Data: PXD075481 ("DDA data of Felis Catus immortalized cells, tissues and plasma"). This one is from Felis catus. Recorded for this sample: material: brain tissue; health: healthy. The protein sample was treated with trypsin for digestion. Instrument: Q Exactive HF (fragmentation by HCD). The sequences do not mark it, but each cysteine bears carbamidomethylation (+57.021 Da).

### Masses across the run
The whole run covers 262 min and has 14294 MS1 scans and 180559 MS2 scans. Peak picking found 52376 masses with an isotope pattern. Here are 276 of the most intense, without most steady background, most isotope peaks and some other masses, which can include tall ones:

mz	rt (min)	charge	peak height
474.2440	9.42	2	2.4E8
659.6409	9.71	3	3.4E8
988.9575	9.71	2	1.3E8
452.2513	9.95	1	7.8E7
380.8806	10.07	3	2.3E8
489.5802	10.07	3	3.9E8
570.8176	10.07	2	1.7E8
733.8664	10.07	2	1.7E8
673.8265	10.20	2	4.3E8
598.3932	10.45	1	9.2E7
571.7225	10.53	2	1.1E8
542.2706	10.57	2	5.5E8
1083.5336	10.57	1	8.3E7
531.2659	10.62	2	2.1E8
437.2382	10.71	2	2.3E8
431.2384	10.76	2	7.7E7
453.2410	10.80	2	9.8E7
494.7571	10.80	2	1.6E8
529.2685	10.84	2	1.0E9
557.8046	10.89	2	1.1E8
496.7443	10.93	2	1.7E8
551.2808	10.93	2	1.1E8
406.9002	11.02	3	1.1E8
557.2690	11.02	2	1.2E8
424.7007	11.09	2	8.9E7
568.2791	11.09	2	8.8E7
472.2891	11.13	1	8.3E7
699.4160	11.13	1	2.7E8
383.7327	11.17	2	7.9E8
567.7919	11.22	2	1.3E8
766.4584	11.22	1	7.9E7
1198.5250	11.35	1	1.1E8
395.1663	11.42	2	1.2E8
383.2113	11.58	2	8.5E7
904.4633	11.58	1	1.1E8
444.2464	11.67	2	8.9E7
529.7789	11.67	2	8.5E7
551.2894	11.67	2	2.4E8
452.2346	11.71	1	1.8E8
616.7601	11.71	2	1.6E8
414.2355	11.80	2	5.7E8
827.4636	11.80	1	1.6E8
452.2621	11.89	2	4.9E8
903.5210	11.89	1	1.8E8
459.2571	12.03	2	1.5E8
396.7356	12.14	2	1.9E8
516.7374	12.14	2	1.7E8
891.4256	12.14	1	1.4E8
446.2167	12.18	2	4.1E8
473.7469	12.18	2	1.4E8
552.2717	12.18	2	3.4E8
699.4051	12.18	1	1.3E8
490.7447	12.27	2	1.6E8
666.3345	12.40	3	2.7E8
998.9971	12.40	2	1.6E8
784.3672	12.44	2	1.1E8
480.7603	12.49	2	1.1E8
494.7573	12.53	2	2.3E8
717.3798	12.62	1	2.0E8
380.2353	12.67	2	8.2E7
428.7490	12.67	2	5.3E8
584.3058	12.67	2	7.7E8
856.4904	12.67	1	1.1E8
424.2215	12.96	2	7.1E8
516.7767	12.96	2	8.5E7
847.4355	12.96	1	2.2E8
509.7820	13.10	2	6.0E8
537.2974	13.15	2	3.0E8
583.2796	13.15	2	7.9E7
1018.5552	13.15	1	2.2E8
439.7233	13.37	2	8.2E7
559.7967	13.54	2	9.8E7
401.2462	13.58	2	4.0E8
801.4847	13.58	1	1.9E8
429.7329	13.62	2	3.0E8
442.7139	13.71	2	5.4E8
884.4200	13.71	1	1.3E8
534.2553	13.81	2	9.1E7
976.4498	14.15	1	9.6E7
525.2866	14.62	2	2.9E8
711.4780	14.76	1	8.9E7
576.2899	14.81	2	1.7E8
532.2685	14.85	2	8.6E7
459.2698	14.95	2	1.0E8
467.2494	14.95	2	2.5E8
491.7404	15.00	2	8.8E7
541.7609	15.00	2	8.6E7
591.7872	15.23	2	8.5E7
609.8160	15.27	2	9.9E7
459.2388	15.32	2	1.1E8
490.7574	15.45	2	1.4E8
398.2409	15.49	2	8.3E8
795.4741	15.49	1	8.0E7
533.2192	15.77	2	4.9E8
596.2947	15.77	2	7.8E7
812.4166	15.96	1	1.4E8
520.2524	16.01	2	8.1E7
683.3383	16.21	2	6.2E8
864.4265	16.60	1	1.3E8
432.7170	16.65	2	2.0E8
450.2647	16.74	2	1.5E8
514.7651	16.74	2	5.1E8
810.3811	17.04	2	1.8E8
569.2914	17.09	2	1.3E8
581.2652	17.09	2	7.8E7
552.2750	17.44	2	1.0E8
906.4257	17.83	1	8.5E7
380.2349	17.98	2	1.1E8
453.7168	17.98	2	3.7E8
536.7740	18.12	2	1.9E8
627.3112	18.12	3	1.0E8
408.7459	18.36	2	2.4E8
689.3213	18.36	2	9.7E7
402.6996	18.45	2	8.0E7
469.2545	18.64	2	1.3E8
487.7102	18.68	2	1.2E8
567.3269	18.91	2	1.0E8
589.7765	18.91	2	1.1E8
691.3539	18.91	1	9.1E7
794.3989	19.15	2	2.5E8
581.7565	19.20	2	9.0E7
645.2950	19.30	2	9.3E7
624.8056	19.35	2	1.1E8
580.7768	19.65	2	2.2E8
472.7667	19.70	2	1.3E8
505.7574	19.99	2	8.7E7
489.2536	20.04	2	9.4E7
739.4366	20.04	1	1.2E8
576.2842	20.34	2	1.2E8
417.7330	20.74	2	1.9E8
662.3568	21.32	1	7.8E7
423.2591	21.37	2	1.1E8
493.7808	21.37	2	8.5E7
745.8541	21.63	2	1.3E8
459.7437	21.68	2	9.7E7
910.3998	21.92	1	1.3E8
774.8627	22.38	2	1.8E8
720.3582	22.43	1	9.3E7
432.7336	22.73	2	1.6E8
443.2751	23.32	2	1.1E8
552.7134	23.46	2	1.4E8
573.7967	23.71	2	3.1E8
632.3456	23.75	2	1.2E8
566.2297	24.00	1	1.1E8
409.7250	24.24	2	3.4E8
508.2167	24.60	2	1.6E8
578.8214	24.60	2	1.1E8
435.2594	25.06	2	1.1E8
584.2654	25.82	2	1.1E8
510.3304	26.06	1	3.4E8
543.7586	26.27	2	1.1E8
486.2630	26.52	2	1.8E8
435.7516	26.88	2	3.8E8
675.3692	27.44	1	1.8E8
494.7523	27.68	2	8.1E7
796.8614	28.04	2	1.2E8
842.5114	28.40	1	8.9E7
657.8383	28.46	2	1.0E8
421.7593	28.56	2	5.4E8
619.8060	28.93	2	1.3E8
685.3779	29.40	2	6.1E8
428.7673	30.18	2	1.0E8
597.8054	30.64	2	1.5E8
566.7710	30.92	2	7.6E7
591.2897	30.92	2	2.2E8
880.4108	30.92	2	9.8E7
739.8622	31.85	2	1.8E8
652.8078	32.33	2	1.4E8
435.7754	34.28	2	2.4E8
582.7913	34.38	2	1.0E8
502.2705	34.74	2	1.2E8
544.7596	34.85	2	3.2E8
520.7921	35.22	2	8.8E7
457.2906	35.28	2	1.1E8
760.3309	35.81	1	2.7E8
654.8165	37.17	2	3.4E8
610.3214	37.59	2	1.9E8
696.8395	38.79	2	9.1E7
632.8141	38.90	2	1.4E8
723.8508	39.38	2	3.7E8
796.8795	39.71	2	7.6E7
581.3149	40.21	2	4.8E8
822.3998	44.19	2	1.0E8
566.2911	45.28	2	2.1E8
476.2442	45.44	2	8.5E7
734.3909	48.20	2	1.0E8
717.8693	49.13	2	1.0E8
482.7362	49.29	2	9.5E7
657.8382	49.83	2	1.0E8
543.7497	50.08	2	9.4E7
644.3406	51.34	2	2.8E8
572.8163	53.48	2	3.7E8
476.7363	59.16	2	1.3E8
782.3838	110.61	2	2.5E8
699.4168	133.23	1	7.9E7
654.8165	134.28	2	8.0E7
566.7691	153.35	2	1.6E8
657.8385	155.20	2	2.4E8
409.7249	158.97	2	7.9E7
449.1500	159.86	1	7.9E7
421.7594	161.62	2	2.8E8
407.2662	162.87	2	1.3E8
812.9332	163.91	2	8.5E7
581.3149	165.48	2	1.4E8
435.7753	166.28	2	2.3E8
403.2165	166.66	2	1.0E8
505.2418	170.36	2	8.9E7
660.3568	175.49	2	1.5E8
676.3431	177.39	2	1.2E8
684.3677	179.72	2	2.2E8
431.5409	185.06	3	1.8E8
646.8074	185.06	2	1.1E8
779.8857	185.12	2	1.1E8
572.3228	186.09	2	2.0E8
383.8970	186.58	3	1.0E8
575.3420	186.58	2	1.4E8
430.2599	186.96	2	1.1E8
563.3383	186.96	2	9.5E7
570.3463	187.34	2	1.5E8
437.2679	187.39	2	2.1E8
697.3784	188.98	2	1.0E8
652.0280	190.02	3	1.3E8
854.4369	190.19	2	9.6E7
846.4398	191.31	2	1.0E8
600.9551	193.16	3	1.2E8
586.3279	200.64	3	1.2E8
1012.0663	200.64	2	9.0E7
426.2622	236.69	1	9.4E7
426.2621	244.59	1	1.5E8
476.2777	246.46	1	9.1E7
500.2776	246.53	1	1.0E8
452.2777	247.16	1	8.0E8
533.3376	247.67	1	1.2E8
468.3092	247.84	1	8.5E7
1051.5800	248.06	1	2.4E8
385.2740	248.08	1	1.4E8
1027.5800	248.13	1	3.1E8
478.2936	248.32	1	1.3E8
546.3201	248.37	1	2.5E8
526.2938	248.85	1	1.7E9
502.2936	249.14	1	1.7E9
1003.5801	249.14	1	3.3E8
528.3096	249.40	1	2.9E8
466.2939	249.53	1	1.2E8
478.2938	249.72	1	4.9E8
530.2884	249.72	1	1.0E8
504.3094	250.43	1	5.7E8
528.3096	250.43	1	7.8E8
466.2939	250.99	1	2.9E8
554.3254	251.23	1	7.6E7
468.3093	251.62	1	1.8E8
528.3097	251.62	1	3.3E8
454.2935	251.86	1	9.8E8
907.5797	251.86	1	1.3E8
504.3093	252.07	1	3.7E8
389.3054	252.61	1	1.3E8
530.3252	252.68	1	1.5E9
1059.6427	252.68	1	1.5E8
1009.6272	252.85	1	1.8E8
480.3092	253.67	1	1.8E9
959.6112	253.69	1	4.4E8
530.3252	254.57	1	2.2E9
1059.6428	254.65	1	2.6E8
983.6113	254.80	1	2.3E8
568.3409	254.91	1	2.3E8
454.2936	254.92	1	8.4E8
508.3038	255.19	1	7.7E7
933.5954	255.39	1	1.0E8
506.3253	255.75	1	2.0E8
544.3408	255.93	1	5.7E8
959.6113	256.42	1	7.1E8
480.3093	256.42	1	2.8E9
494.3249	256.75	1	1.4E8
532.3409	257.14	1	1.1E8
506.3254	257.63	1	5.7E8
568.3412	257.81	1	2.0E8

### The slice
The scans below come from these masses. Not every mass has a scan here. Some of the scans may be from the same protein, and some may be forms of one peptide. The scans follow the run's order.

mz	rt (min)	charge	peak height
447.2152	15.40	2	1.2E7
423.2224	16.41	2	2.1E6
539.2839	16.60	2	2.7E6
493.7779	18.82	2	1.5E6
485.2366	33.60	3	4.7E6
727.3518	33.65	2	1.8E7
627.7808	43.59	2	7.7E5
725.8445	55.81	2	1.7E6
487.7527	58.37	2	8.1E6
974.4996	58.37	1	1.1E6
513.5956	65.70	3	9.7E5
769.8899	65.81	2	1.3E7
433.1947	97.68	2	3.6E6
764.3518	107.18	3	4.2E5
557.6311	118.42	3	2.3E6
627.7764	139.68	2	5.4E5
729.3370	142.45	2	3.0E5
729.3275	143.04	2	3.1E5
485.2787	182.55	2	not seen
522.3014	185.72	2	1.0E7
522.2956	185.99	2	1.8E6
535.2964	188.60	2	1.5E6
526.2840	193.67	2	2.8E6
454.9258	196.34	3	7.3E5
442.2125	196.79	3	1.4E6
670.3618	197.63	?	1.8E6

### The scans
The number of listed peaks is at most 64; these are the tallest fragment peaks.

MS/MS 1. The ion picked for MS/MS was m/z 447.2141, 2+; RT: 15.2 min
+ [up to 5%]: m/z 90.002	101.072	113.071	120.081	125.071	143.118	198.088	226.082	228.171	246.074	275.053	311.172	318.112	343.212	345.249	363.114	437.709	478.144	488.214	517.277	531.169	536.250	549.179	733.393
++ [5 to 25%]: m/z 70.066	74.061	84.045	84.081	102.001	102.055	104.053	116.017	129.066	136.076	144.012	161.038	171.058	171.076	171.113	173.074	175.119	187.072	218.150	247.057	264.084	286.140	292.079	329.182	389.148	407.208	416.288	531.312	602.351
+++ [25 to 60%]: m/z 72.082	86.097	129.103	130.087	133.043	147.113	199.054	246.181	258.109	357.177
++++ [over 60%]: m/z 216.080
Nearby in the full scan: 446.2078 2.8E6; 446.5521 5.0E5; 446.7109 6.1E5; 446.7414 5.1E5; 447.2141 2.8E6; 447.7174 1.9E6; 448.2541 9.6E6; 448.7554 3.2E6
Peak annotations: 72.082 (immonium V), 84.081 (immonium K-NH3), 104.053 (immonium M), 129.103 (y1-H2O), 130.087 (y1-NH3), 133.043 (a1), 147.113 (y1), 228.171 (y2-H2O), 246.181 (y2), 258.109 (ADA internal), 264.084 (a2), 286.140 (DAV internal), 292.079 (b2), 318.112 (MAD internal), 345.249 (y3), 357.177 (ADAV internal), 363.114 (b3), 389.148 (MADA internal), 416.288 (y4), 478.144 (b4), 531.169 (b5-H2O), 531.312 (y5), 549.179 (b5), 602.351 (y6), 733.393 (y7)
Suggested sequence: CMADAVVK (prob. 99%)
Source protein: MICOS complex subunit MIC10 (A0ABI7ZIM1)

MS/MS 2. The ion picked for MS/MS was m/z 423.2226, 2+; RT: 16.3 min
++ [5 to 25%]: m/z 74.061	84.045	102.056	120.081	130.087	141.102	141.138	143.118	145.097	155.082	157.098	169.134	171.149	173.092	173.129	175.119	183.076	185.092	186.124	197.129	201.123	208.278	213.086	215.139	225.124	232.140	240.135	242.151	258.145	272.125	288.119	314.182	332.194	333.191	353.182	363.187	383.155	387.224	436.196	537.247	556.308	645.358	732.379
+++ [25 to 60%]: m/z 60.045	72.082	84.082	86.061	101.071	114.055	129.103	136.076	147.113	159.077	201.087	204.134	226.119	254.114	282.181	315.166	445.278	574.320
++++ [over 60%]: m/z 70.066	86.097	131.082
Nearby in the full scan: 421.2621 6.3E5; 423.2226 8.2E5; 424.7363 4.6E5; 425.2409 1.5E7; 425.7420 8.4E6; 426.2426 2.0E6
Peak annotations: 60.045 (immonium S), 84.045 (immonium E-H2O), 84.082 (immonium K-NH3), 86.061 (a1), 86.097 (immonium L/I), 101.071 (immonium Q), 102.056 (immonium E), 114.055 (b1), 129.103 (y1-H2O), 130.087 (y1-NH3), 147.113 (y1), 173.092 (a2), 183.076 (b2-H2O), 186.124 (y2-H2O), 201.087 (b2), 204.134 (y2), 254.114 (b3-H2O), 272.125 (b3), 288.119 (SAE internal), 314.182 (y3-H2O), 315.166 (y3-NH3), 332.194 (y3), 383.155 (b4-H2O), 445.278 (y4), 556.308 (y5-H2O), 574.320 (y5), 645.358 (y6)
Suggested sequence: (+42.01)-ASAELQGK (prob. 99%)
Source protein: Protein phosphatase 1 regulatory subunit 21 (PPP1R21, A0ABI7X8P7)

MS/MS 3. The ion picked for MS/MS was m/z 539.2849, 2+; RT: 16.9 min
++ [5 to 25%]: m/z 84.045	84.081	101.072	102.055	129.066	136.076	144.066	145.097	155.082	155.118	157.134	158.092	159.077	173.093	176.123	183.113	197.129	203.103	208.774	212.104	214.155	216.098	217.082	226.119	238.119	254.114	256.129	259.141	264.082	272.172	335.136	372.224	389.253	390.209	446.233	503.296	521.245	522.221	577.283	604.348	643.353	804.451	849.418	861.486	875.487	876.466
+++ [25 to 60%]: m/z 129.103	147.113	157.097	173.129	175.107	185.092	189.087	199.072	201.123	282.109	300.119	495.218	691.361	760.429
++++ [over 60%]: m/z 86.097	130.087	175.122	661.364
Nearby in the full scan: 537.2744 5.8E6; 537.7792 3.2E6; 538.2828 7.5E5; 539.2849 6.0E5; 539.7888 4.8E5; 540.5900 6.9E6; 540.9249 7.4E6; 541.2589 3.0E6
Peak annotations: 84.045 (immonium Q-NH3), 86.097 (immonium L/I), 101.072 (immonium Q), 158.092 (y1-NH3), 175.122 (y1), 176.123 (y1+i), 189.087 (a2), 199.072 (b2-H2O), 217.082 (b2), 300.119 (b3-H2O), 390.209 (y3), 503.296 (y4), 604.348 (y5), 643.353 (y6-H2O), 661.364 (y6), 760.429 (y7), 861.486 (y8)
Suggested sequence: DTTVGTLSQR (prob. 98%)
Source protein: MPN domain-containing protein (PSMD7, A0ABI7WB74)

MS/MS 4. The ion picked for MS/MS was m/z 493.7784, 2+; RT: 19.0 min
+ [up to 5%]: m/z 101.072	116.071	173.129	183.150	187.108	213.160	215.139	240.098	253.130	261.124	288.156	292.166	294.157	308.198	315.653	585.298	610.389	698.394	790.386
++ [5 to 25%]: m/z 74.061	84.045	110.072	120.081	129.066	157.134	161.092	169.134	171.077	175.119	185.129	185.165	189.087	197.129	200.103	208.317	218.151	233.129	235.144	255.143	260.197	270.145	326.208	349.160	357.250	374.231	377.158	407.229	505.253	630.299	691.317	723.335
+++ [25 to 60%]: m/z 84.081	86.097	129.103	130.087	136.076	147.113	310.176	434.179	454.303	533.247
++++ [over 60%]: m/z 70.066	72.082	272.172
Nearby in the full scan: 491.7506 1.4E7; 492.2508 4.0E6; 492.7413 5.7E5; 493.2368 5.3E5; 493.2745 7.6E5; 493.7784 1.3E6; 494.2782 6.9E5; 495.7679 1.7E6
Peak annotations: 70.066 (immonium P), 72.082 (immonium V), 84.045 (a1), 84.081 (immonium K-NH3), 86.097 (immonium L/I), 101.072 (immonium Q), 110.072 (immonium H), 129.103 (y1-H2O), 130.087 (y1-NH3), 147.113 (y1), 169.134 (VP-CO internal), 197.129 (VP internal), 240.098 (b2), 260.197 (y2), 294.157 (HGV internal), 308.198 (PPL internal), 315.653 (b6^2), 349.160 (a3), 357.250 (y3), 374.231 (y7^2), 377.158 (b3), 434.179 (b4), 454.303 (y4), 505.253 (a5), 533.247 (b5), 610.389 (y6), 630.299 (b6)
Suggested sequence: (-17.03)-QQHGVPPLK (prob. 99%)
Source protein: GLI pathosis related 2 (GLIPR2, A0ABI7WW33)

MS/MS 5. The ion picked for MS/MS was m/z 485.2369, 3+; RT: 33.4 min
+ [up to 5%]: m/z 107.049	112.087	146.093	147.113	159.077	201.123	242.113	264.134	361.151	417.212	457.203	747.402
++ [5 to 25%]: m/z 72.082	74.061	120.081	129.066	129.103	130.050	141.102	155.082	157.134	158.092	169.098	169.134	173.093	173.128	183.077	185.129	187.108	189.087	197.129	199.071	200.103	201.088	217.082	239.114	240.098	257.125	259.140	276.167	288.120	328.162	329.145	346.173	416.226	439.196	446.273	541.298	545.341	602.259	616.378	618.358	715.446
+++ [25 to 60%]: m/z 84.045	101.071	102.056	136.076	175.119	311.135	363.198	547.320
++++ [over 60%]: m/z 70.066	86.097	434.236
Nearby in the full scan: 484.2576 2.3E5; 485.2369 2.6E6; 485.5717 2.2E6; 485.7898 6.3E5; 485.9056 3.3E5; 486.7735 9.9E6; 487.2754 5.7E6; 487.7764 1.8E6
Peak annotations: 74.061 (immonium T), 84.045 (immonium E-H2O), 86.097 (immonium L/I), 101.071 (immonium Q), 102.056 (a1), 112.087 (immonium R-NH3), 136.076 (immonium Y), 157.134 (AL-CO internal), 158.092 (y1-NH3), 173.093 (a2), 175.119 (y1), 183.077 (b2-H2O), 185.129 (AL internal), 189.087 (ST internal), 199.071 (SE-H2O internal), 200.103 (AQ internal), 201.088 (b2), 217.082 (SE internal), 257.125 (QQ internal), 259.140 (y2-NH3), 276.167 (y2), 288.120 (SEA internal), 311.135 (b3-H2O), 328.162 (AQQ internal), 329.145 (b3), 346.173 (y3-NH3), 363.198 (y3), 416.226 (y4-H2O), 417.212 (y4-NH3), 434.236 (y4), 439.196 (b4-H2O), 457.203 (b4), 547.320 (y5), 602.259 (b5-H2O), 618.358 (y6), 747.402 (y7)
Suggested sequence: EAQQYSEALASTR (prob. 99%)
Source protein: GLI pathosis related 2 (GLIPR2, A0ABI7WW33)
Probable co-eluting peptide: TGPVAVASLR/2 at m/z 485.79, with 159.077 (b2), 446.273 (y4), 545.341 (y5), 616.378 (y6), 715.446 (y7)

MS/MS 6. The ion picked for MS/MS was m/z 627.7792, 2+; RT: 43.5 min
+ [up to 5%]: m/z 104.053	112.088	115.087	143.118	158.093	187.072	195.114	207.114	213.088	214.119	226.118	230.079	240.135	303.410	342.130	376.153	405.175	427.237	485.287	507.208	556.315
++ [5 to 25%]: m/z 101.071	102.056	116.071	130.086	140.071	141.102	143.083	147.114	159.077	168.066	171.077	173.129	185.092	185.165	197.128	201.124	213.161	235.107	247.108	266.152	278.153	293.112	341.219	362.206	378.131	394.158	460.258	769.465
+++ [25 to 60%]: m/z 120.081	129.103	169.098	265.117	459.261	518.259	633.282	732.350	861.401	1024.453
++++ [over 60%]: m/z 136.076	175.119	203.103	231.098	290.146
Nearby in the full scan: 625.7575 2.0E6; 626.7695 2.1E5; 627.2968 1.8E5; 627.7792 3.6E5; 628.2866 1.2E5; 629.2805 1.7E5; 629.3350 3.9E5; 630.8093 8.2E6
Peak annotations: 102.056 (immonium E), 112.088 (immonium R-NH3), 136.076 (immonium Y), 158.093 (y1-NH3), 175.119 (y1), 203.103 (a2), 213.088 (b2-H2O), 231.098 (b2), 265.117 (EY-CO internal), 290.146 (y2), 293.112 (EY internal), 376.153 (b3-H2O), 394.158 (b3), 405.175 (y3), 507.208 (YEVD internal), 518.259 (y4), 633.282 (y5), 732.350 (y6), 861.401 (y7), 1024.453 (y8)
Suggested sequence: TEYEVDLDDR (prob. 99%)
Source protein: Ig-like domain-containing protein (A0ABI8AEV8)

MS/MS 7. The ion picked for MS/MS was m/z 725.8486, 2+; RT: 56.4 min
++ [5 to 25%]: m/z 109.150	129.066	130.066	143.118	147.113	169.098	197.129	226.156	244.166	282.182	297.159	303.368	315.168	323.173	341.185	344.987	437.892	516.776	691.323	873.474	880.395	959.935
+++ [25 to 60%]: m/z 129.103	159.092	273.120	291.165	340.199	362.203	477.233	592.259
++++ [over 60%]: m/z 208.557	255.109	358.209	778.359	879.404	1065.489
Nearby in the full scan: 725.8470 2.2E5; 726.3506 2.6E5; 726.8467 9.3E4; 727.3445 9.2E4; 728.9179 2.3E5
Peak annotations: 129.066 (b2), 129.103 (y1-H2O), 147.113 (y1), 159.092 (immonium W), 255.109 (b4-H2O), 273.120 (b4), 291.165 (y3), 315.168 (GSGI internal), 362.203 (y4), 477.233 (y5), 592.259 (y6), 691.323 (y7), 778.359 (y8), 879.404 (y9), 1065.489 (y10)
Suggested sequence: AGSGIWTSVDDAGSK (prob. 99%)
Source protein: Ig-like domain-containing protein (A0ABI8AEV8)

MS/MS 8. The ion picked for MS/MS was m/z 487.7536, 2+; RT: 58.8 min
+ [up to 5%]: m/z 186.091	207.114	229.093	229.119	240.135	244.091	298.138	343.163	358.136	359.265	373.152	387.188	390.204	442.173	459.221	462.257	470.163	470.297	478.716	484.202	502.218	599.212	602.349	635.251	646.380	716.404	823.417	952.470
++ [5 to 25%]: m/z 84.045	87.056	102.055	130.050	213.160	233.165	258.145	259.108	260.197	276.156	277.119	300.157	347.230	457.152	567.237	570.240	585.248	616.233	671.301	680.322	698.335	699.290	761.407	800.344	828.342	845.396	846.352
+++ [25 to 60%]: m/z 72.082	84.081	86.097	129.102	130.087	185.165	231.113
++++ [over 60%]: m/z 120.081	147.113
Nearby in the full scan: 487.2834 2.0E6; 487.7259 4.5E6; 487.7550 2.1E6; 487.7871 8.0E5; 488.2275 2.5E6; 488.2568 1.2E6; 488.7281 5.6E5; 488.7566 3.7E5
Peak annotations: 72.082 (immonium V), 84.045 (a1), 84.081 (immonium K-NH3), 86.097 (immonium L/I), 87.056 (immonium N), 102.055 (immonium E), 120.081 (immonium F), 129.102 (y1-H2O), 130.087 (y1-NH3), 147.113 (y1), 185.165 (VL-CO internal), 213.160 (VL internal), 229.093 (NN internal), 229.119 (EV internal), 231.113 (a2), 244.091 (NE internal), 259.108 (b2), 260.197 (y2), 343.163 (NEV internal), 358.136 (NNE internal), 359.265 (y3), 373.152 (b3), 470.163 (b4-NH3), 470.297 (y4-H2O), 599.212 (b5-NH3), 602.349 (y5), 616.233 (b5), 716.404 (y6)
Suggested sequence: (-17.03)-QFNNEVLK (prob. 99%)
Source protein: GLI pathosis related 2 (GLIPR2, A0ABI7WW33)

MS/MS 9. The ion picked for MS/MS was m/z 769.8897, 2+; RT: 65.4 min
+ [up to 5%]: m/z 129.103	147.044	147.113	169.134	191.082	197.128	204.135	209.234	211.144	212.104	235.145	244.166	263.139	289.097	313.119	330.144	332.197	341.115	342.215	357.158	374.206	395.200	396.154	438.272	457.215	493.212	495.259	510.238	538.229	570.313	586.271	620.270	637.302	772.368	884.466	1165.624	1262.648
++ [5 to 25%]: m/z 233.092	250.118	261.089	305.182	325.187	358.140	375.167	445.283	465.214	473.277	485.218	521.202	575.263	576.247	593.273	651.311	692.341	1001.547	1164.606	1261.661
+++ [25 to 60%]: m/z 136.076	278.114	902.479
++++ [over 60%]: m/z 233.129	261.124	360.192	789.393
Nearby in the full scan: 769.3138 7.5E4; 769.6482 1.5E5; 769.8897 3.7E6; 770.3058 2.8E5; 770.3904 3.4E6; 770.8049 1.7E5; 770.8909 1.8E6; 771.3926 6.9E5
Peak annotations: 129.103 (y1-H2O), 136.076 (immonium Y), 147.113 (y1), 169.134 (PV-CO internal), 197.128 (PV internal), 204.135 (y2), 211.144 (LP internal), 212.104 (NP internal), 233.129 (PY-CO internal), 235.145 (YV-CO internal), 250.118 (a2), 261.089 (b2-NH3), 261.124 (PY internal), 263.139 (YV internal), 278.114 (b2), 289.097 (QC internal), 305.182 (y3), 325.187 (PVQ internal), 357.158 (b3-H2O), 358.140 (b3-NH3), 360.192 (PYV internal), 375.167 (b3), 395.200 (y7^2), 438.272 (LPVQ internal), 465.214 (y4), 473.277 (PYVL internal), 485.218 (PVQC internal), 510.238 (a4), 521.202 (b4-NH3), 538.229 (b4), 575.263 (y5-H2O), 576.247 (y5-NH3), 586.271 (PVQCT internal), 593.273 (y5), 620.270 (b5-NH3), 637.302 (b5), 692.341 (y6), 772.368 (y7-NH3), 789.393 (y7), 884.466 (y8-H2O), 902.479 (y8), 1001.547 (y9), 1164.606 (y10), 1261.661 (y11)
Suggested sequence: YNPYVLPVQCTGK (prob. 99%)
Source protein: Sodium/potassium-transporting ATPase subunit beta (ATP1B1, A0ABI7W9M3)

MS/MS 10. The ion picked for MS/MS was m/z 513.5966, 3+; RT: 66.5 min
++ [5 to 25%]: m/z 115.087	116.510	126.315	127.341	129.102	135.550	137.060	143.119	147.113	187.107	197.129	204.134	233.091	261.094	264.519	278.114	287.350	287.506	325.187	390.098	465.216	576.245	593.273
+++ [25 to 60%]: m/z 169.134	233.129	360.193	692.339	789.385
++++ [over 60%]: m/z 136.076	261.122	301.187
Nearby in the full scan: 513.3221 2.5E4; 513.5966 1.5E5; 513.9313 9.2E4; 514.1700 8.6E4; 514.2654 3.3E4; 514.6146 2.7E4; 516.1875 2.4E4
The same neutral mass as scan 9, at another charge. Shared peaks include scan 9's b2, y1, y2, y4, y5, y6 and y7.
Peak annotations: 129.102 (y1-H2O), 136.076 (immonium Y), 147.113 (y1), 187.107 (y2-NH3), 204.134 (y2), 278.114 (b2), 325.187 (PVQ internal), 360.193 (PYV internal), 465.216 (y4), 576.245 (y5-NH3), 593.273 (y5), 692.339 (y6), 789.385 (y7)
Suggested sequence: YNPYVLPVQCTGK (prob. 99%)
Source protein: Sodium/potassium-transporting ATPase subunit beta (ATP1B1, A0ABI7W9M3)

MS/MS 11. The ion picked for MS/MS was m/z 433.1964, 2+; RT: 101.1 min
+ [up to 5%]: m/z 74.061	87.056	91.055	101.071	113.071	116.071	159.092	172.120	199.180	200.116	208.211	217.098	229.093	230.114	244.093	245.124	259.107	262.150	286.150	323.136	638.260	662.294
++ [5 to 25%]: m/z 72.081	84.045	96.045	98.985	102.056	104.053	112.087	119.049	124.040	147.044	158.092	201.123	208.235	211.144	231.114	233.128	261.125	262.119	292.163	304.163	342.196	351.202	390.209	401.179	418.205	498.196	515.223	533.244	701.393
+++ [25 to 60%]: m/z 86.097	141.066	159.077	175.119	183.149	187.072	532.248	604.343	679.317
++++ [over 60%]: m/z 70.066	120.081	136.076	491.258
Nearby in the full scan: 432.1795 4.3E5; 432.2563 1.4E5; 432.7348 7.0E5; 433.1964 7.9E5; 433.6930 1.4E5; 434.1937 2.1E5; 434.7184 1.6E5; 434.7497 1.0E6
Peak annotations: 84.045 (immonium E-H2O), 87.056 (immonium N), 102.056 (immonium E), 112.087 (immonium R-NH3), 120.081 (immonium F), 158.092 (y1-NH3), 159.077 (a2), 175.119 (y1), 187.072 (b2), 286.150 (y2-H2O), 304.163 (y2), 401.179 (y3-NH3), 418.205 (y3), 515.223 (y4-NH3), 532.248 (y4), 662.294 (y5-NH3), 679.317 (y5)
Suggested sequence: GEFNNER (prob. 98%)
Source protein: Sodium/potassium-transporting ATPase subunit beta (ATP1B1, A0ABI7W9M3)

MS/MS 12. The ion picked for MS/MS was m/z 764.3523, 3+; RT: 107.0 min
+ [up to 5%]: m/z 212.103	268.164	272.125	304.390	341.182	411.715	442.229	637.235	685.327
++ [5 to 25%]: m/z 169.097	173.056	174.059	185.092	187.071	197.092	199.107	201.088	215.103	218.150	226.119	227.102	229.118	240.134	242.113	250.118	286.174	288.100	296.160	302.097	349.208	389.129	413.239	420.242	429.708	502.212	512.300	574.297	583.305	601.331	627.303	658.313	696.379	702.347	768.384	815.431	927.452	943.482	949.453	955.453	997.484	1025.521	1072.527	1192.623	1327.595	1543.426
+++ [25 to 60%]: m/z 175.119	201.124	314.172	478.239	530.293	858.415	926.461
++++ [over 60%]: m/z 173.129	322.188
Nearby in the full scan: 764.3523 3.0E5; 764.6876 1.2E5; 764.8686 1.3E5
Peak annotations: -
Suggested sequence: no peptide assigned

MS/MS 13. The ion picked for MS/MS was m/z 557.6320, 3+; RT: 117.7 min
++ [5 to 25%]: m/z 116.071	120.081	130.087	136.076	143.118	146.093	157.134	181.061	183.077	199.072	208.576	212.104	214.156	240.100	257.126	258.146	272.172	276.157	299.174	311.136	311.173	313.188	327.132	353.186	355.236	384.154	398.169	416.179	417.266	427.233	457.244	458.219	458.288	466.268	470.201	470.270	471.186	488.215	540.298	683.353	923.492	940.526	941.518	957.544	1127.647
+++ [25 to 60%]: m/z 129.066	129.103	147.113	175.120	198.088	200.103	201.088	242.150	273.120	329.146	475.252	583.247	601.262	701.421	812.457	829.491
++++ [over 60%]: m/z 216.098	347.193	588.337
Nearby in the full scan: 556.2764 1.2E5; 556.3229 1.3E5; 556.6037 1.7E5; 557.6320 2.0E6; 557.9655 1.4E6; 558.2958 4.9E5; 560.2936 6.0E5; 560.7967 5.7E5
Peak annotations: 129.103 (y1-H2O), 130.087 (y1-NH3), 147.113 (y1), 183.077 (b2-H2O), 198.088 (SQ-H2O internal), 200.103 (QA internal), 201.088 (b2), 214.156 (IQ-CO internal), 216.098 (SQ internal), 242.150 (IQ internal), 257.126 (QQ internal), 258.146 (y2-H2O), 273.120 (SQG internal), 276.157 (y2), 299.174 (QGI internal), 311.136 (b3-H2O), 313.188 (LQA internal), 329.146 (b3), 347.193 (y3), 355.236 (QLL internal), 398.169 (b4-H2O), 416.179 (b4), 427.233 (QGIQ internal), 457.244 (y4-H2O), 470.270 (y8-H2O^2), 475.252 (y4), 583.247 (b6-H2O), 588.337 (y5), 601.262 (b6), 701.421 (y6), 812.457 (y7-NH3), 829.491 (y7), 940.526 (y8-NH3), 957.544 (y8), 1127.647 (y10)
Suggested sequence: (+42.01)-ASQSQGIQQLLQAEK (prob. 99%)
Source protein: V-type proton ATPase subunit G (ATP6V1G1, A0ABI7X3Z3)

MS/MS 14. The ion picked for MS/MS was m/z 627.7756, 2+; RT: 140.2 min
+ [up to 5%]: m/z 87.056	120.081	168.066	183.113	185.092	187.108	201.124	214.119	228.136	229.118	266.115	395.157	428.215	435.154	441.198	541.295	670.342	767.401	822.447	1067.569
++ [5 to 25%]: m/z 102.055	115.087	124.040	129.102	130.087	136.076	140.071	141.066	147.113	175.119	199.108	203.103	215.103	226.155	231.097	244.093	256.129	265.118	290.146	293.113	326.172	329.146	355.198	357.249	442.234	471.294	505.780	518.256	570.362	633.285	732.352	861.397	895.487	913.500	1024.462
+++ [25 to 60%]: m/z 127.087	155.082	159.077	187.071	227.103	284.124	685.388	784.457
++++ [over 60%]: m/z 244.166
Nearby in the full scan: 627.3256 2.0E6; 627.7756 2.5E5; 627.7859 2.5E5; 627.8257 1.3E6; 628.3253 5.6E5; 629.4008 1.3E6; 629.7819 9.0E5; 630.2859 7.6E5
The same precursor as scan 6, but 97 min later. The peaks in common include that scan's b2, y1, y2, y4, y5, y6, y7 and y8.
Peak annotations: 102.055 (immonium E), 136.076 (immonium Y), 175.119 (y1), 203.103 (a2), 231.097 (b2), 290.146 (y2), 518.256 (y4), 633.285 (y5), 732.352 (y6), 861.397 (y7), 1024.462 (y8)
Suggested sequence: TEYEVDLDDR (prob. 90%)
Source protein: Ig-like domain-containing protein (A0ABI8AEV8)
Probable co-eluting peptide: GEGPEVDVNLPK/2 at m/z 627.33, with 147.113 (y1), 187.071 (b2), 244.093 (b3), 244.166 (y2), 357.249 (y3), 471.294 (y4), 570.362 (y5), 685.388 (y6), 784.457 (y7), 913.500 (y8), 1067.569 (y10)

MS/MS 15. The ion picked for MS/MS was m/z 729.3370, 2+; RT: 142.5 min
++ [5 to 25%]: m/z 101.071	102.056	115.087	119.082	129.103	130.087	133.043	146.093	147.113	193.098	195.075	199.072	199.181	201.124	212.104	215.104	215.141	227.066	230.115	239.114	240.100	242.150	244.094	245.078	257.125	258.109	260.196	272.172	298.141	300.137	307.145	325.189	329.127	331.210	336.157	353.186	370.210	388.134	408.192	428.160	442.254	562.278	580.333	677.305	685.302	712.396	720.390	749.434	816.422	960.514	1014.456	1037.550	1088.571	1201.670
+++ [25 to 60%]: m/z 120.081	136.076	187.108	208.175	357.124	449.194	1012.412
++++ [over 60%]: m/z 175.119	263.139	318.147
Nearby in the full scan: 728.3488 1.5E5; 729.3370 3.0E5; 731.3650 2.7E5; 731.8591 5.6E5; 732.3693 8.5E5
Peak annotations: 101.071 (immonium Q), 102.056 (immonium E), 129.103 (y1-H2O), 130.087 (y1-NH3), 133.043 (immonium C(cam)), 136.076 (immonium Y), 147.113 (y1), 187.108 (a2), 215.104 (b2), 298.141 (b3-H2O), 307.145 (y2), 408.192 (y3), 685.302 (y5), 1014.456 (y8)
Suggested sequence: DVTQSLENYTCK (prob. 99%)
Source protein: Trafficking protein particle complex 9 (TRAPPC9, A0ABI7WES7)

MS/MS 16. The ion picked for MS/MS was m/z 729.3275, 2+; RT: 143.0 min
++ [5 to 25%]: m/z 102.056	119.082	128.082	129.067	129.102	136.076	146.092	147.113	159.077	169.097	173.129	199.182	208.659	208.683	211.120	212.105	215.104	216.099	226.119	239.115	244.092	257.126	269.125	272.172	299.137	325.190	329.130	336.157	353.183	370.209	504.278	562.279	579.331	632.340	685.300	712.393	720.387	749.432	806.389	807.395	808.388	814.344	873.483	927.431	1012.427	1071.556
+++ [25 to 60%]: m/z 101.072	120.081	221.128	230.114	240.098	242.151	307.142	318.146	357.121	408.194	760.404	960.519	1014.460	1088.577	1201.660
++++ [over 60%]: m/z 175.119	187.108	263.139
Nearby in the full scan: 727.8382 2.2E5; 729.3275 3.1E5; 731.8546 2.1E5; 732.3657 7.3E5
The same precursor as scan 15. Recurring here: scan 15's b2, y1, y2, y3, y5 and y8.
Peak annotations: 101.072 (immonium Q), 102.056 (immonium E), 129.102 (y1-H2O), 136.076 (immonium Y), 147.113 (y1), 187.108 (a2), 215.104 (b2), 307.142 (y2), 408.194 (y3), 685.300 (y5), 814.344 (y6), 927.431 (y7), 1014.460 (y8)
Suggested sequence: DVTQSLENYTCK (prob. 99%)
Source protein: Trafficking protein particle complex 9 (TRAPPC9, A0ABI7WES7)

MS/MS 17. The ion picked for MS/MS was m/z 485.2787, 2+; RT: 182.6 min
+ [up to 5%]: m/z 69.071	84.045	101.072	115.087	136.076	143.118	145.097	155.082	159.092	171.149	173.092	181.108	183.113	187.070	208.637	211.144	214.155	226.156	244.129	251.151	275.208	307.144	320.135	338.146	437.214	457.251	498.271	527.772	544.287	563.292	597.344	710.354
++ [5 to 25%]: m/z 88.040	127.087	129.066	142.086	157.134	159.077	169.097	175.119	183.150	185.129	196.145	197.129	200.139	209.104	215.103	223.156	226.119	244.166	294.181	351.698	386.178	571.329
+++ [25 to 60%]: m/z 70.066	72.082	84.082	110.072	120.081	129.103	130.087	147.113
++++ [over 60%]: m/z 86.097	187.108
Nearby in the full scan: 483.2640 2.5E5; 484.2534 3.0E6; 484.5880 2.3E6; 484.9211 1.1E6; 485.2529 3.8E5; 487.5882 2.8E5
Peak annotations: 72.082 (immonium V), 84.045 (immonium E-H2O), 84.082 (immonium K-NH3), 86.097 (immonium L/I), 110.072 (immonium H), 129.103 (y1-H2O), 130.087 (y1-NH3), 147.113 (y1), 181.108 (a2), 209.104 (b2), 320.135 (b3-H2O), 338.146 (b3), 437.214 (b4), 710.354 (b7)
Suggested sequence: HAEVVSSIK (prob. 95%)
Source protein: NHERF family PDZ scaffold protein 2 (NHERF2, A0ABI7W9G7)

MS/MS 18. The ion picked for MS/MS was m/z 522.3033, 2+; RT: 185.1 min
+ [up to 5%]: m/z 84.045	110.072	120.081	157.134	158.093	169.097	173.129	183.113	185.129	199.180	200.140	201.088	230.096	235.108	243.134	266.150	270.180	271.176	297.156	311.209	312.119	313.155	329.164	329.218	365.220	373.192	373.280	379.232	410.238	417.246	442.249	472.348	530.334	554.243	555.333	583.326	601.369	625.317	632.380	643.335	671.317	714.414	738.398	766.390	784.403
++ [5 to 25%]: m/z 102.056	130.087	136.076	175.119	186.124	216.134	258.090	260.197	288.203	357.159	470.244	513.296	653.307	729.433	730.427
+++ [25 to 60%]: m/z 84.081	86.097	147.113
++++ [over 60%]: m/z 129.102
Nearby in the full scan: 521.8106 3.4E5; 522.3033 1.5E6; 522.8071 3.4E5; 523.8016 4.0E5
Peak annotations: 84.045 (immonium E-H2O), 84.081 (immonium K-NH3), 86.097 (immonium L/I), 102.056 (a1), 129.102 (y1-H2O), 130.087 (y1-NH3), 147.113 (y1), 260.197 (y2), 297.156 (b3-H2O), 357.159 (PCV internal), 365.220 (y6^2), 373.192 (CVL internal), 373.280 (y3), 470.244 (PCVL internal), 472.348 (y4), 513.296 (p-H2O^2), 554.243 (b5-H2O), 583.326 (PCVLI internal), 632.380 (y5), 653.307 (b6-H2O), 671.317 (b6), 729.433 (y6), 766.390 (b7-H2O), 784.403 (b7)
Suggested sequence: EGKPCVLIK (prob. 99%)
Source protein: Sodium/potassium-transporting ATPase subunit beta (ATP1B1, A0ABI7W9M3)

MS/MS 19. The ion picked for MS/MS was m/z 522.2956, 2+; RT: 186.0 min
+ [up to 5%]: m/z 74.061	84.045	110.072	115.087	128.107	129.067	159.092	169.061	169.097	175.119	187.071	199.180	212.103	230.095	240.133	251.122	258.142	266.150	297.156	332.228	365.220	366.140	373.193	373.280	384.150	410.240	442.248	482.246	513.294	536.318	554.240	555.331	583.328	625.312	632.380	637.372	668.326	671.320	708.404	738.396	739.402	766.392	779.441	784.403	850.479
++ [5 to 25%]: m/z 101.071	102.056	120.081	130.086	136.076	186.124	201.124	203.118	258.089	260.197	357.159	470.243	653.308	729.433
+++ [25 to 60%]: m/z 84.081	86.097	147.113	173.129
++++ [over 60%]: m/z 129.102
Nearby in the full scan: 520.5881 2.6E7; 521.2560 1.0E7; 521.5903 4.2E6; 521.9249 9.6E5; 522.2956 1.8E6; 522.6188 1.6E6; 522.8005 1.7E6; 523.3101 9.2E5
The same precursor as scan 18. Shared peaks include scan 18's b6, b7, y1, y2, y3, y5, y6 and y6^2.
Peak annotations: 84.045 (immonium E-H2O), 84.081 (immonium K-NH3), 86.097 (immonium L/I), 102.056 (a1), 129.102 (y1-H2O), 130.086 (y1-NH3), 147.113 (y1), 169.061 (b2-H2O), 187.071 (b2), 260.197 (y2), 297.156 (b3-H2O), 357.159 (PCV internal), 365.220 (y6^2), 373.193 (CVL internal), 373.280 (y3), 470.243 (PCVL internal), 513.294 (p-H2O^2), 554.240 (b5-H2O), 583.328 (PCVLI internal), 632.380 (y5), 653.308 (b6-H2O), 671.320 (b6), 729.433 (y6), 766.392 (b7-H2O), 784.403 (b7)
Suggested sequence: EGKPCVLIK (prob. 99%)
Source protein: Sodium/potassium-transporting ATPase subunit beta (ATP1B1, A0ABI7W9M3)
Probable co-eluting peptide: TVEGAGSIAAATGFGKK/3 at m/z 522.28, with 201.124 (b2), 332.228 (y3), 536.318 (y5), 708.404 (y7), 779.441 (y8), 850.479 (y9)

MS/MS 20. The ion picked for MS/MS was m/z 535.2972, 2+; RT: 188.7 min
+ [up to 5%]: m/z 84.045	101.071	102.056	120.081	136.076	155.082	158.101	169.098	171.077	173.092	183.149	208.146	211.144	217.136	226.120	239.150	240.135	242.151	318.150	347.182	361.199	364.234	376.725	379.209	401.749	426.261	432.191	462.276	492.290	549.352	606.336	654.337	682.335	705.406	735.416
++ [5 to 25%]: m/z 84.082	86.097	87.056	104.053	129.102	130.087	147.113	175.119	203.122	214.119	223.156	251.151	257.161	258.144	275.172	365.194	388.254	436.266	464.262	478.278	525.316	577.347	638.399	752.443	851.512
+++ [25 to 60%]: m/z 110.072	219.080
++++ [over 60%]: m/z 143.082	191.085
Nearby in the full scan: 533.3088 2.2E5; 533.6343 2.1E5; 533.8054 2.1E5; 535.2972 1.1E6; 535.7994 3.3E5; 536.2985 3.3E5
Peak annotations: 84.045 (immonium Q-NH3), 84.082 (immonium K-NH3), 86.097 (immonium L/I), 87.056 (immonium N), 101.071 (immonium Q), 104.053 (immonium M), 110.072 (immonium H), 129.102 (y1-H2O), 130.087 (y1-NH3), 147.113 (y1), 191.085 (a2), 214.119 (VN internal), 219.080 (b2), 223.156 (LH-CO internal), 242.151 (IQ internal), 251.151 (LH internal), 257.161 (y2-H2O), 258.144 (y2-NH3), 275.172 (y2), 318.150 (b3), 364.234 (LHI internal), 365.194 (NLH internal), 376.725 (y6^2), 379.209 (HIQ internal), 388.254 (y3), 426.261 (y7^2), 432.191 (b4), 464.262 (VNLH internal), 478.278 (NLHI internal), 492.290 (LHIQ internal), 525.316 (y4), 638.399 (y5), 654.337 (a6), 682.335 (b6), 735.416 (y6-NH3), 752.443 (y6), 851.512 (y7)
Suggested sequence: SMVNLHIQK (prob. 99%)
Source protein: CDGSH iron-sulfur domain-containing protein 2 (CISD1, A0ABI7Z8T9)

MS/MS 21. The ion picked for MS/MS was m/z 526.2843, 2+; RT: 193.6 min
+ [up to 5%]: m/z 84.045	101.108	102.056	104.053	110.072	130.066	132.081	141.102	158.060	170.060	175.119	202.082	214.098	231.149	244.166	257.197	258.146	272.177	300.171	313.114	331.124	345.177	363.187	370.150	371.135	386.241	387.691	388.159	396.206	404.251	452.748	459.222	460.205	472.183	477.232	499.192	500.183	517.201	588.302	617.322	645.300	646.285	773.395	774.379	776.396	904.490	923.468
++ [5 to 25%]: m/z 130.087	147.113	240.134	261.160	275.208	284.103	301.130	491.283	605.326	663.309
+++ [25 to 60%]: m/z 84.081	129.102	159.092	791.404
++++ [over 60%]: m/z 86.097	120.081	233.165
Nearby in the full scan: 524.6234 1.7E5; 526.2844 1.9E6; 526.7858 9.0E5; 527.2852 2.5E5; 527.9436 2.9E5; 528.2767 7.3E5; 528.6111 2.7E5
Peak annotations: -
Suggested sequence: no confident match

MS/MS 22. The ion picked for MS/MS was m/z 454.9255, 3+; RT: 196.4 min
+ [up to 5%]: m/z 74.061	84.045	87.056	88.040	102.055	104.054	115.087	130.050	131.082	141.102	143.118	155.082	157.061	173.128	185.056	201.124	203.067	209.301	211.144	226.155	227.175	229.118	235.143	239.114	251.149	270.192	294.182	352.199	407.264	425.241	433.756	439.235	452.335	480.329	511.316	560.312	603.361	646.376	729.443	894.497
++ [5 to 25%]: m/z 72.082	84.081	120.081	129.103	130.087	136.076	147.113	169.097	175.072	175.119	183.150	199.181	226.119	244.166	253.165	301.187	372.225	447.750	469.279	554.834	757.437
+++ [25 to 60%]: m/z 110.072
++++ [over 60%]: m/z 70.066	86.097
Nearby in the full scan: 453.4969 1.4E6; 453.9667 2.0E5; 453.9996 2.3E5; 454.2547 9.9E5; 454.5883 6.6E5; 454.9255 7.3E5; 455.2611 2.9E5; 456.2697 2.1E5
Peak annotations: 70.066 (immonium P), 74.061 (y1^2), 84.081 (immonium K-NH3), 86.097 (immonium L/I), 87.056 (immonium N), 110.072 (immonium H), 129.103 (y1-H2O), 130.087 (y1-NH3), 136.076 (immonium Y), 141.102 (PA-CO internal), 147.113 (y1), 155.082 (GP internal), 169.097 (PA internal), 175.119 (b3-H2O^2), 183.150 (PI-CO internal), 211.144 (PI internal), 226.119 (PAG internal), 226.155 (y2-H2O), 235.143 (y5^2), 244.166 (y2), 253.165 (b2-NH3), 270.192 (b2), 301.187 (y3), 372.225 (y4), 439.235 (b7-NH3^2), 447.750 (b7^2), 452.335 (a4), 469.279 (y5), 480.329 (b4), 560.312 (b10^2), 729.443 (a6), 757.437 (b6), 894.497 (b7)
Suggested sequence: LRPIYNHPAGPK (prob. 99%)
Source protein: Mitochondrial pyruvate carrier (MPC2, A0ABI7WJH7)

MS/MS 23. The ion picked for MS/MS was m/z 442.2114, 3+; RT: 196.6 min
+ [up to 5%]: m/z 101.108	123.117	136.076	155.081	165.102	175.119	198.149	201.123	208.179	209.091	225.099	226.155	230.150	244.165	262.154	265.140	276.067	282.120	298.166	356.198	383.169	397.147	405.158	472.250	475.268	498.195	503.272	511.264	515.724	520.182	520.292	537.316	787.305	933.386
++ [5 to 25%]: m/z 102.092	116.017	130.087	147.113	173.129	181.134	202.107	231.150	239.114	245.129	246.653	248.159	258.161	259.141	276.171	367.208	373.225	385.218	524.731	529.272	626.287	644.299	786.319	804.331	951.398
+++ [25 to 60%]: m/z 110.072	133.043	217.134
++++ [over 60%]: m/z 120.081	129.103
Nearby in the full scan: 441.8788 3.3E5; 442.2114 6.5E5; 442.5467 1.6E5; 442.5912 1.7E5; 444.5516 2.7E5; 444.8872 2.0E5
Peak annotations: 101.108 (a1), 110.072 (immonium H), 120.081 (immonium F), 129.103 (y1-H2O), 130.087 (y1-NH3), 133.043 (immonium C(cam)), 147.113 (y1), 217.134 (FP-CO internal), 225.099 (SH internal), 230.150 (y2-H2O), 239.114 (HT internal), 245.129 (FP internal), 248.159 (y2), 258.161 (b2-H2O), 259.141 (b2-NH3), 265.140 (y5^2), 276.067 (CD internal), 276.171 (b2), 282.120 (GSH internal), 356.198 (b3-NH3), 367.208 (y3-H2O), 373.225 (b3), 383.169 (GSHT internal), 385.218 (y3), 397.147 (DGSH internal), 405.158 (PFC internal), 472.250 (y4), 503.272 (b4-NH3), 511.264 (y5-H2O), 515.724 (y9-H2O^2), 520.182 (PFCD internal), 520.292 (b4), 524.731 (y9^2), 529.272 (y5), 626.287 (y6-H2O), 644.299 (y6), 786.319 (y7-H2O), 787.305 (y7-NH3), 804.331 (y7), 933.386 (y8-H2O), 951.398 (y8)
Suggested sequence: KFPFCDGSHTK as its M+1 isotope (prob. 99%)
Source protein: CDGSH iron-sulfur domain-containing protein 2 (CISD1, A0ABI7Z8T9)

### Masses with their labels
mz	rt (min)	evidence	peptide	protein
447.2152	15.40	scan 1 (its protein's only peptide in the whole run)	CMADAVVK	MICOS complex subunit MIC10 (A0ABI7ZIM1) (rests on one peptide)
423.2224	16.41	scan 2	(+42.01)-ASAELQGK	PPP1R21
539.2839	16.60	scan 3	DTTVGTLSQR	PSMD7
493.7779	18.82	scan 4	(-17.03)-QQHGVPPLK	GLIPR2
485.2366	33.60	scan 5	EAQQYSEALASTR	GLIPR2
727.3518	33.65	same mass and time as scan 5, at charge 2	EAQQYSEALASTR	GLIPR2
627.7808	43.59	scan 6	TEYEVDLDDR	Ig-like domain-containing protein (A0ABI8AEV8)
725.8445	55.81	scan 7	AGSGIWTSVDDAGSK	Ig-like domain-containing protein (A0ABI8AEV8)
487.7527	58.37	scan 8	(-17.03)-QFNNEVLK	GLIPR2
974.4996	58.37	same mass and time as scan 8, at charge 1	(-17.03)-QFNNEVLK	GLIPR2
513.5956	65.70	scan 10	YNPYVLPVQCTGK	ATP1B1
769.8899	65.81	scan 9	YNPYVLPVQCTGK	ATP1B1
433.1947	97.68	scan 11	GEFNNER	ATP1B1
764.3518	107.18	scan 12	unassigned	-
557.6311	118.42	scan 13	(+42.01)-ASQSQGIQQLLQAEK	ATP6V1G1
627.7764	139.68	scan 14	TEYEVDLDDR	Ig-like domain-containing protein (A0ABI8AEV8)
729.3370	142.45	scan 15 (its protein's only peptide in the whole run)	DVTQSLENYTCK	TRAPPC9 (rests on one peptide)
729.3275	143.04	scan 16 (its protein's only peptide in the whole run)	DVTQSLENYTCK	TRAPPC9 (rests on one peptide)
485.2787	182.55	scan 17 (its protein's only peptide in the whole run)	HAEVVSSIK	NHERF2 (rests on one peptide)
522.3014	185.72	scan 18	EGKPCVLIK	ATP1B1
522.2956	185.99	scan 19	EGKPCVLIK	ATP1B1
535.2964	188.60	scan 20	SMVNLHIQK	CISD1
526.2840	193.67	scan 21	unassigned	-
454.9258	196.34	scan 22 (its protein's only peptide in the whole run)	LRPIYNHPAGPK	MPC2 (rests on one peptide)
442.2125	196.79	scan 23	KFPFCDGSHTK as its M+1 isotope	CISD1
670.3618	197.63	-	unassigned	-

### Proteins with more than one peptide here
- Scans 4, 5 and 8: 3 peptides of GLI pathosis related 2 (GLIPR2, A0ABI7WW33). These scans cover residues 21-28, 35-43 and 51-63 of its 167 residues.
- Scans 6, 7 and 14: 2 peptides of Ig-like domain-containing protein (A0ABI8AEV8). These scans cover residues 71-85 and 121-130 of its 349 residues.
- Scans 9, 10, 11, 18 and 19: 3 peptides of Sodium/potassium-transporting ATPase subunit beta (ATP1B1, A0ABI7W9M3). These scans cover residues 137-143, 171-179 and 204-216 of its 303 residues.
- Scans 20 and 23: 2 peptides of CDGSH iron-sulfur domain-containing protein 2 (CISD1, A0ABI7Z8T9). These scans cover residues 139-147 and 175-185 of its 204 residues.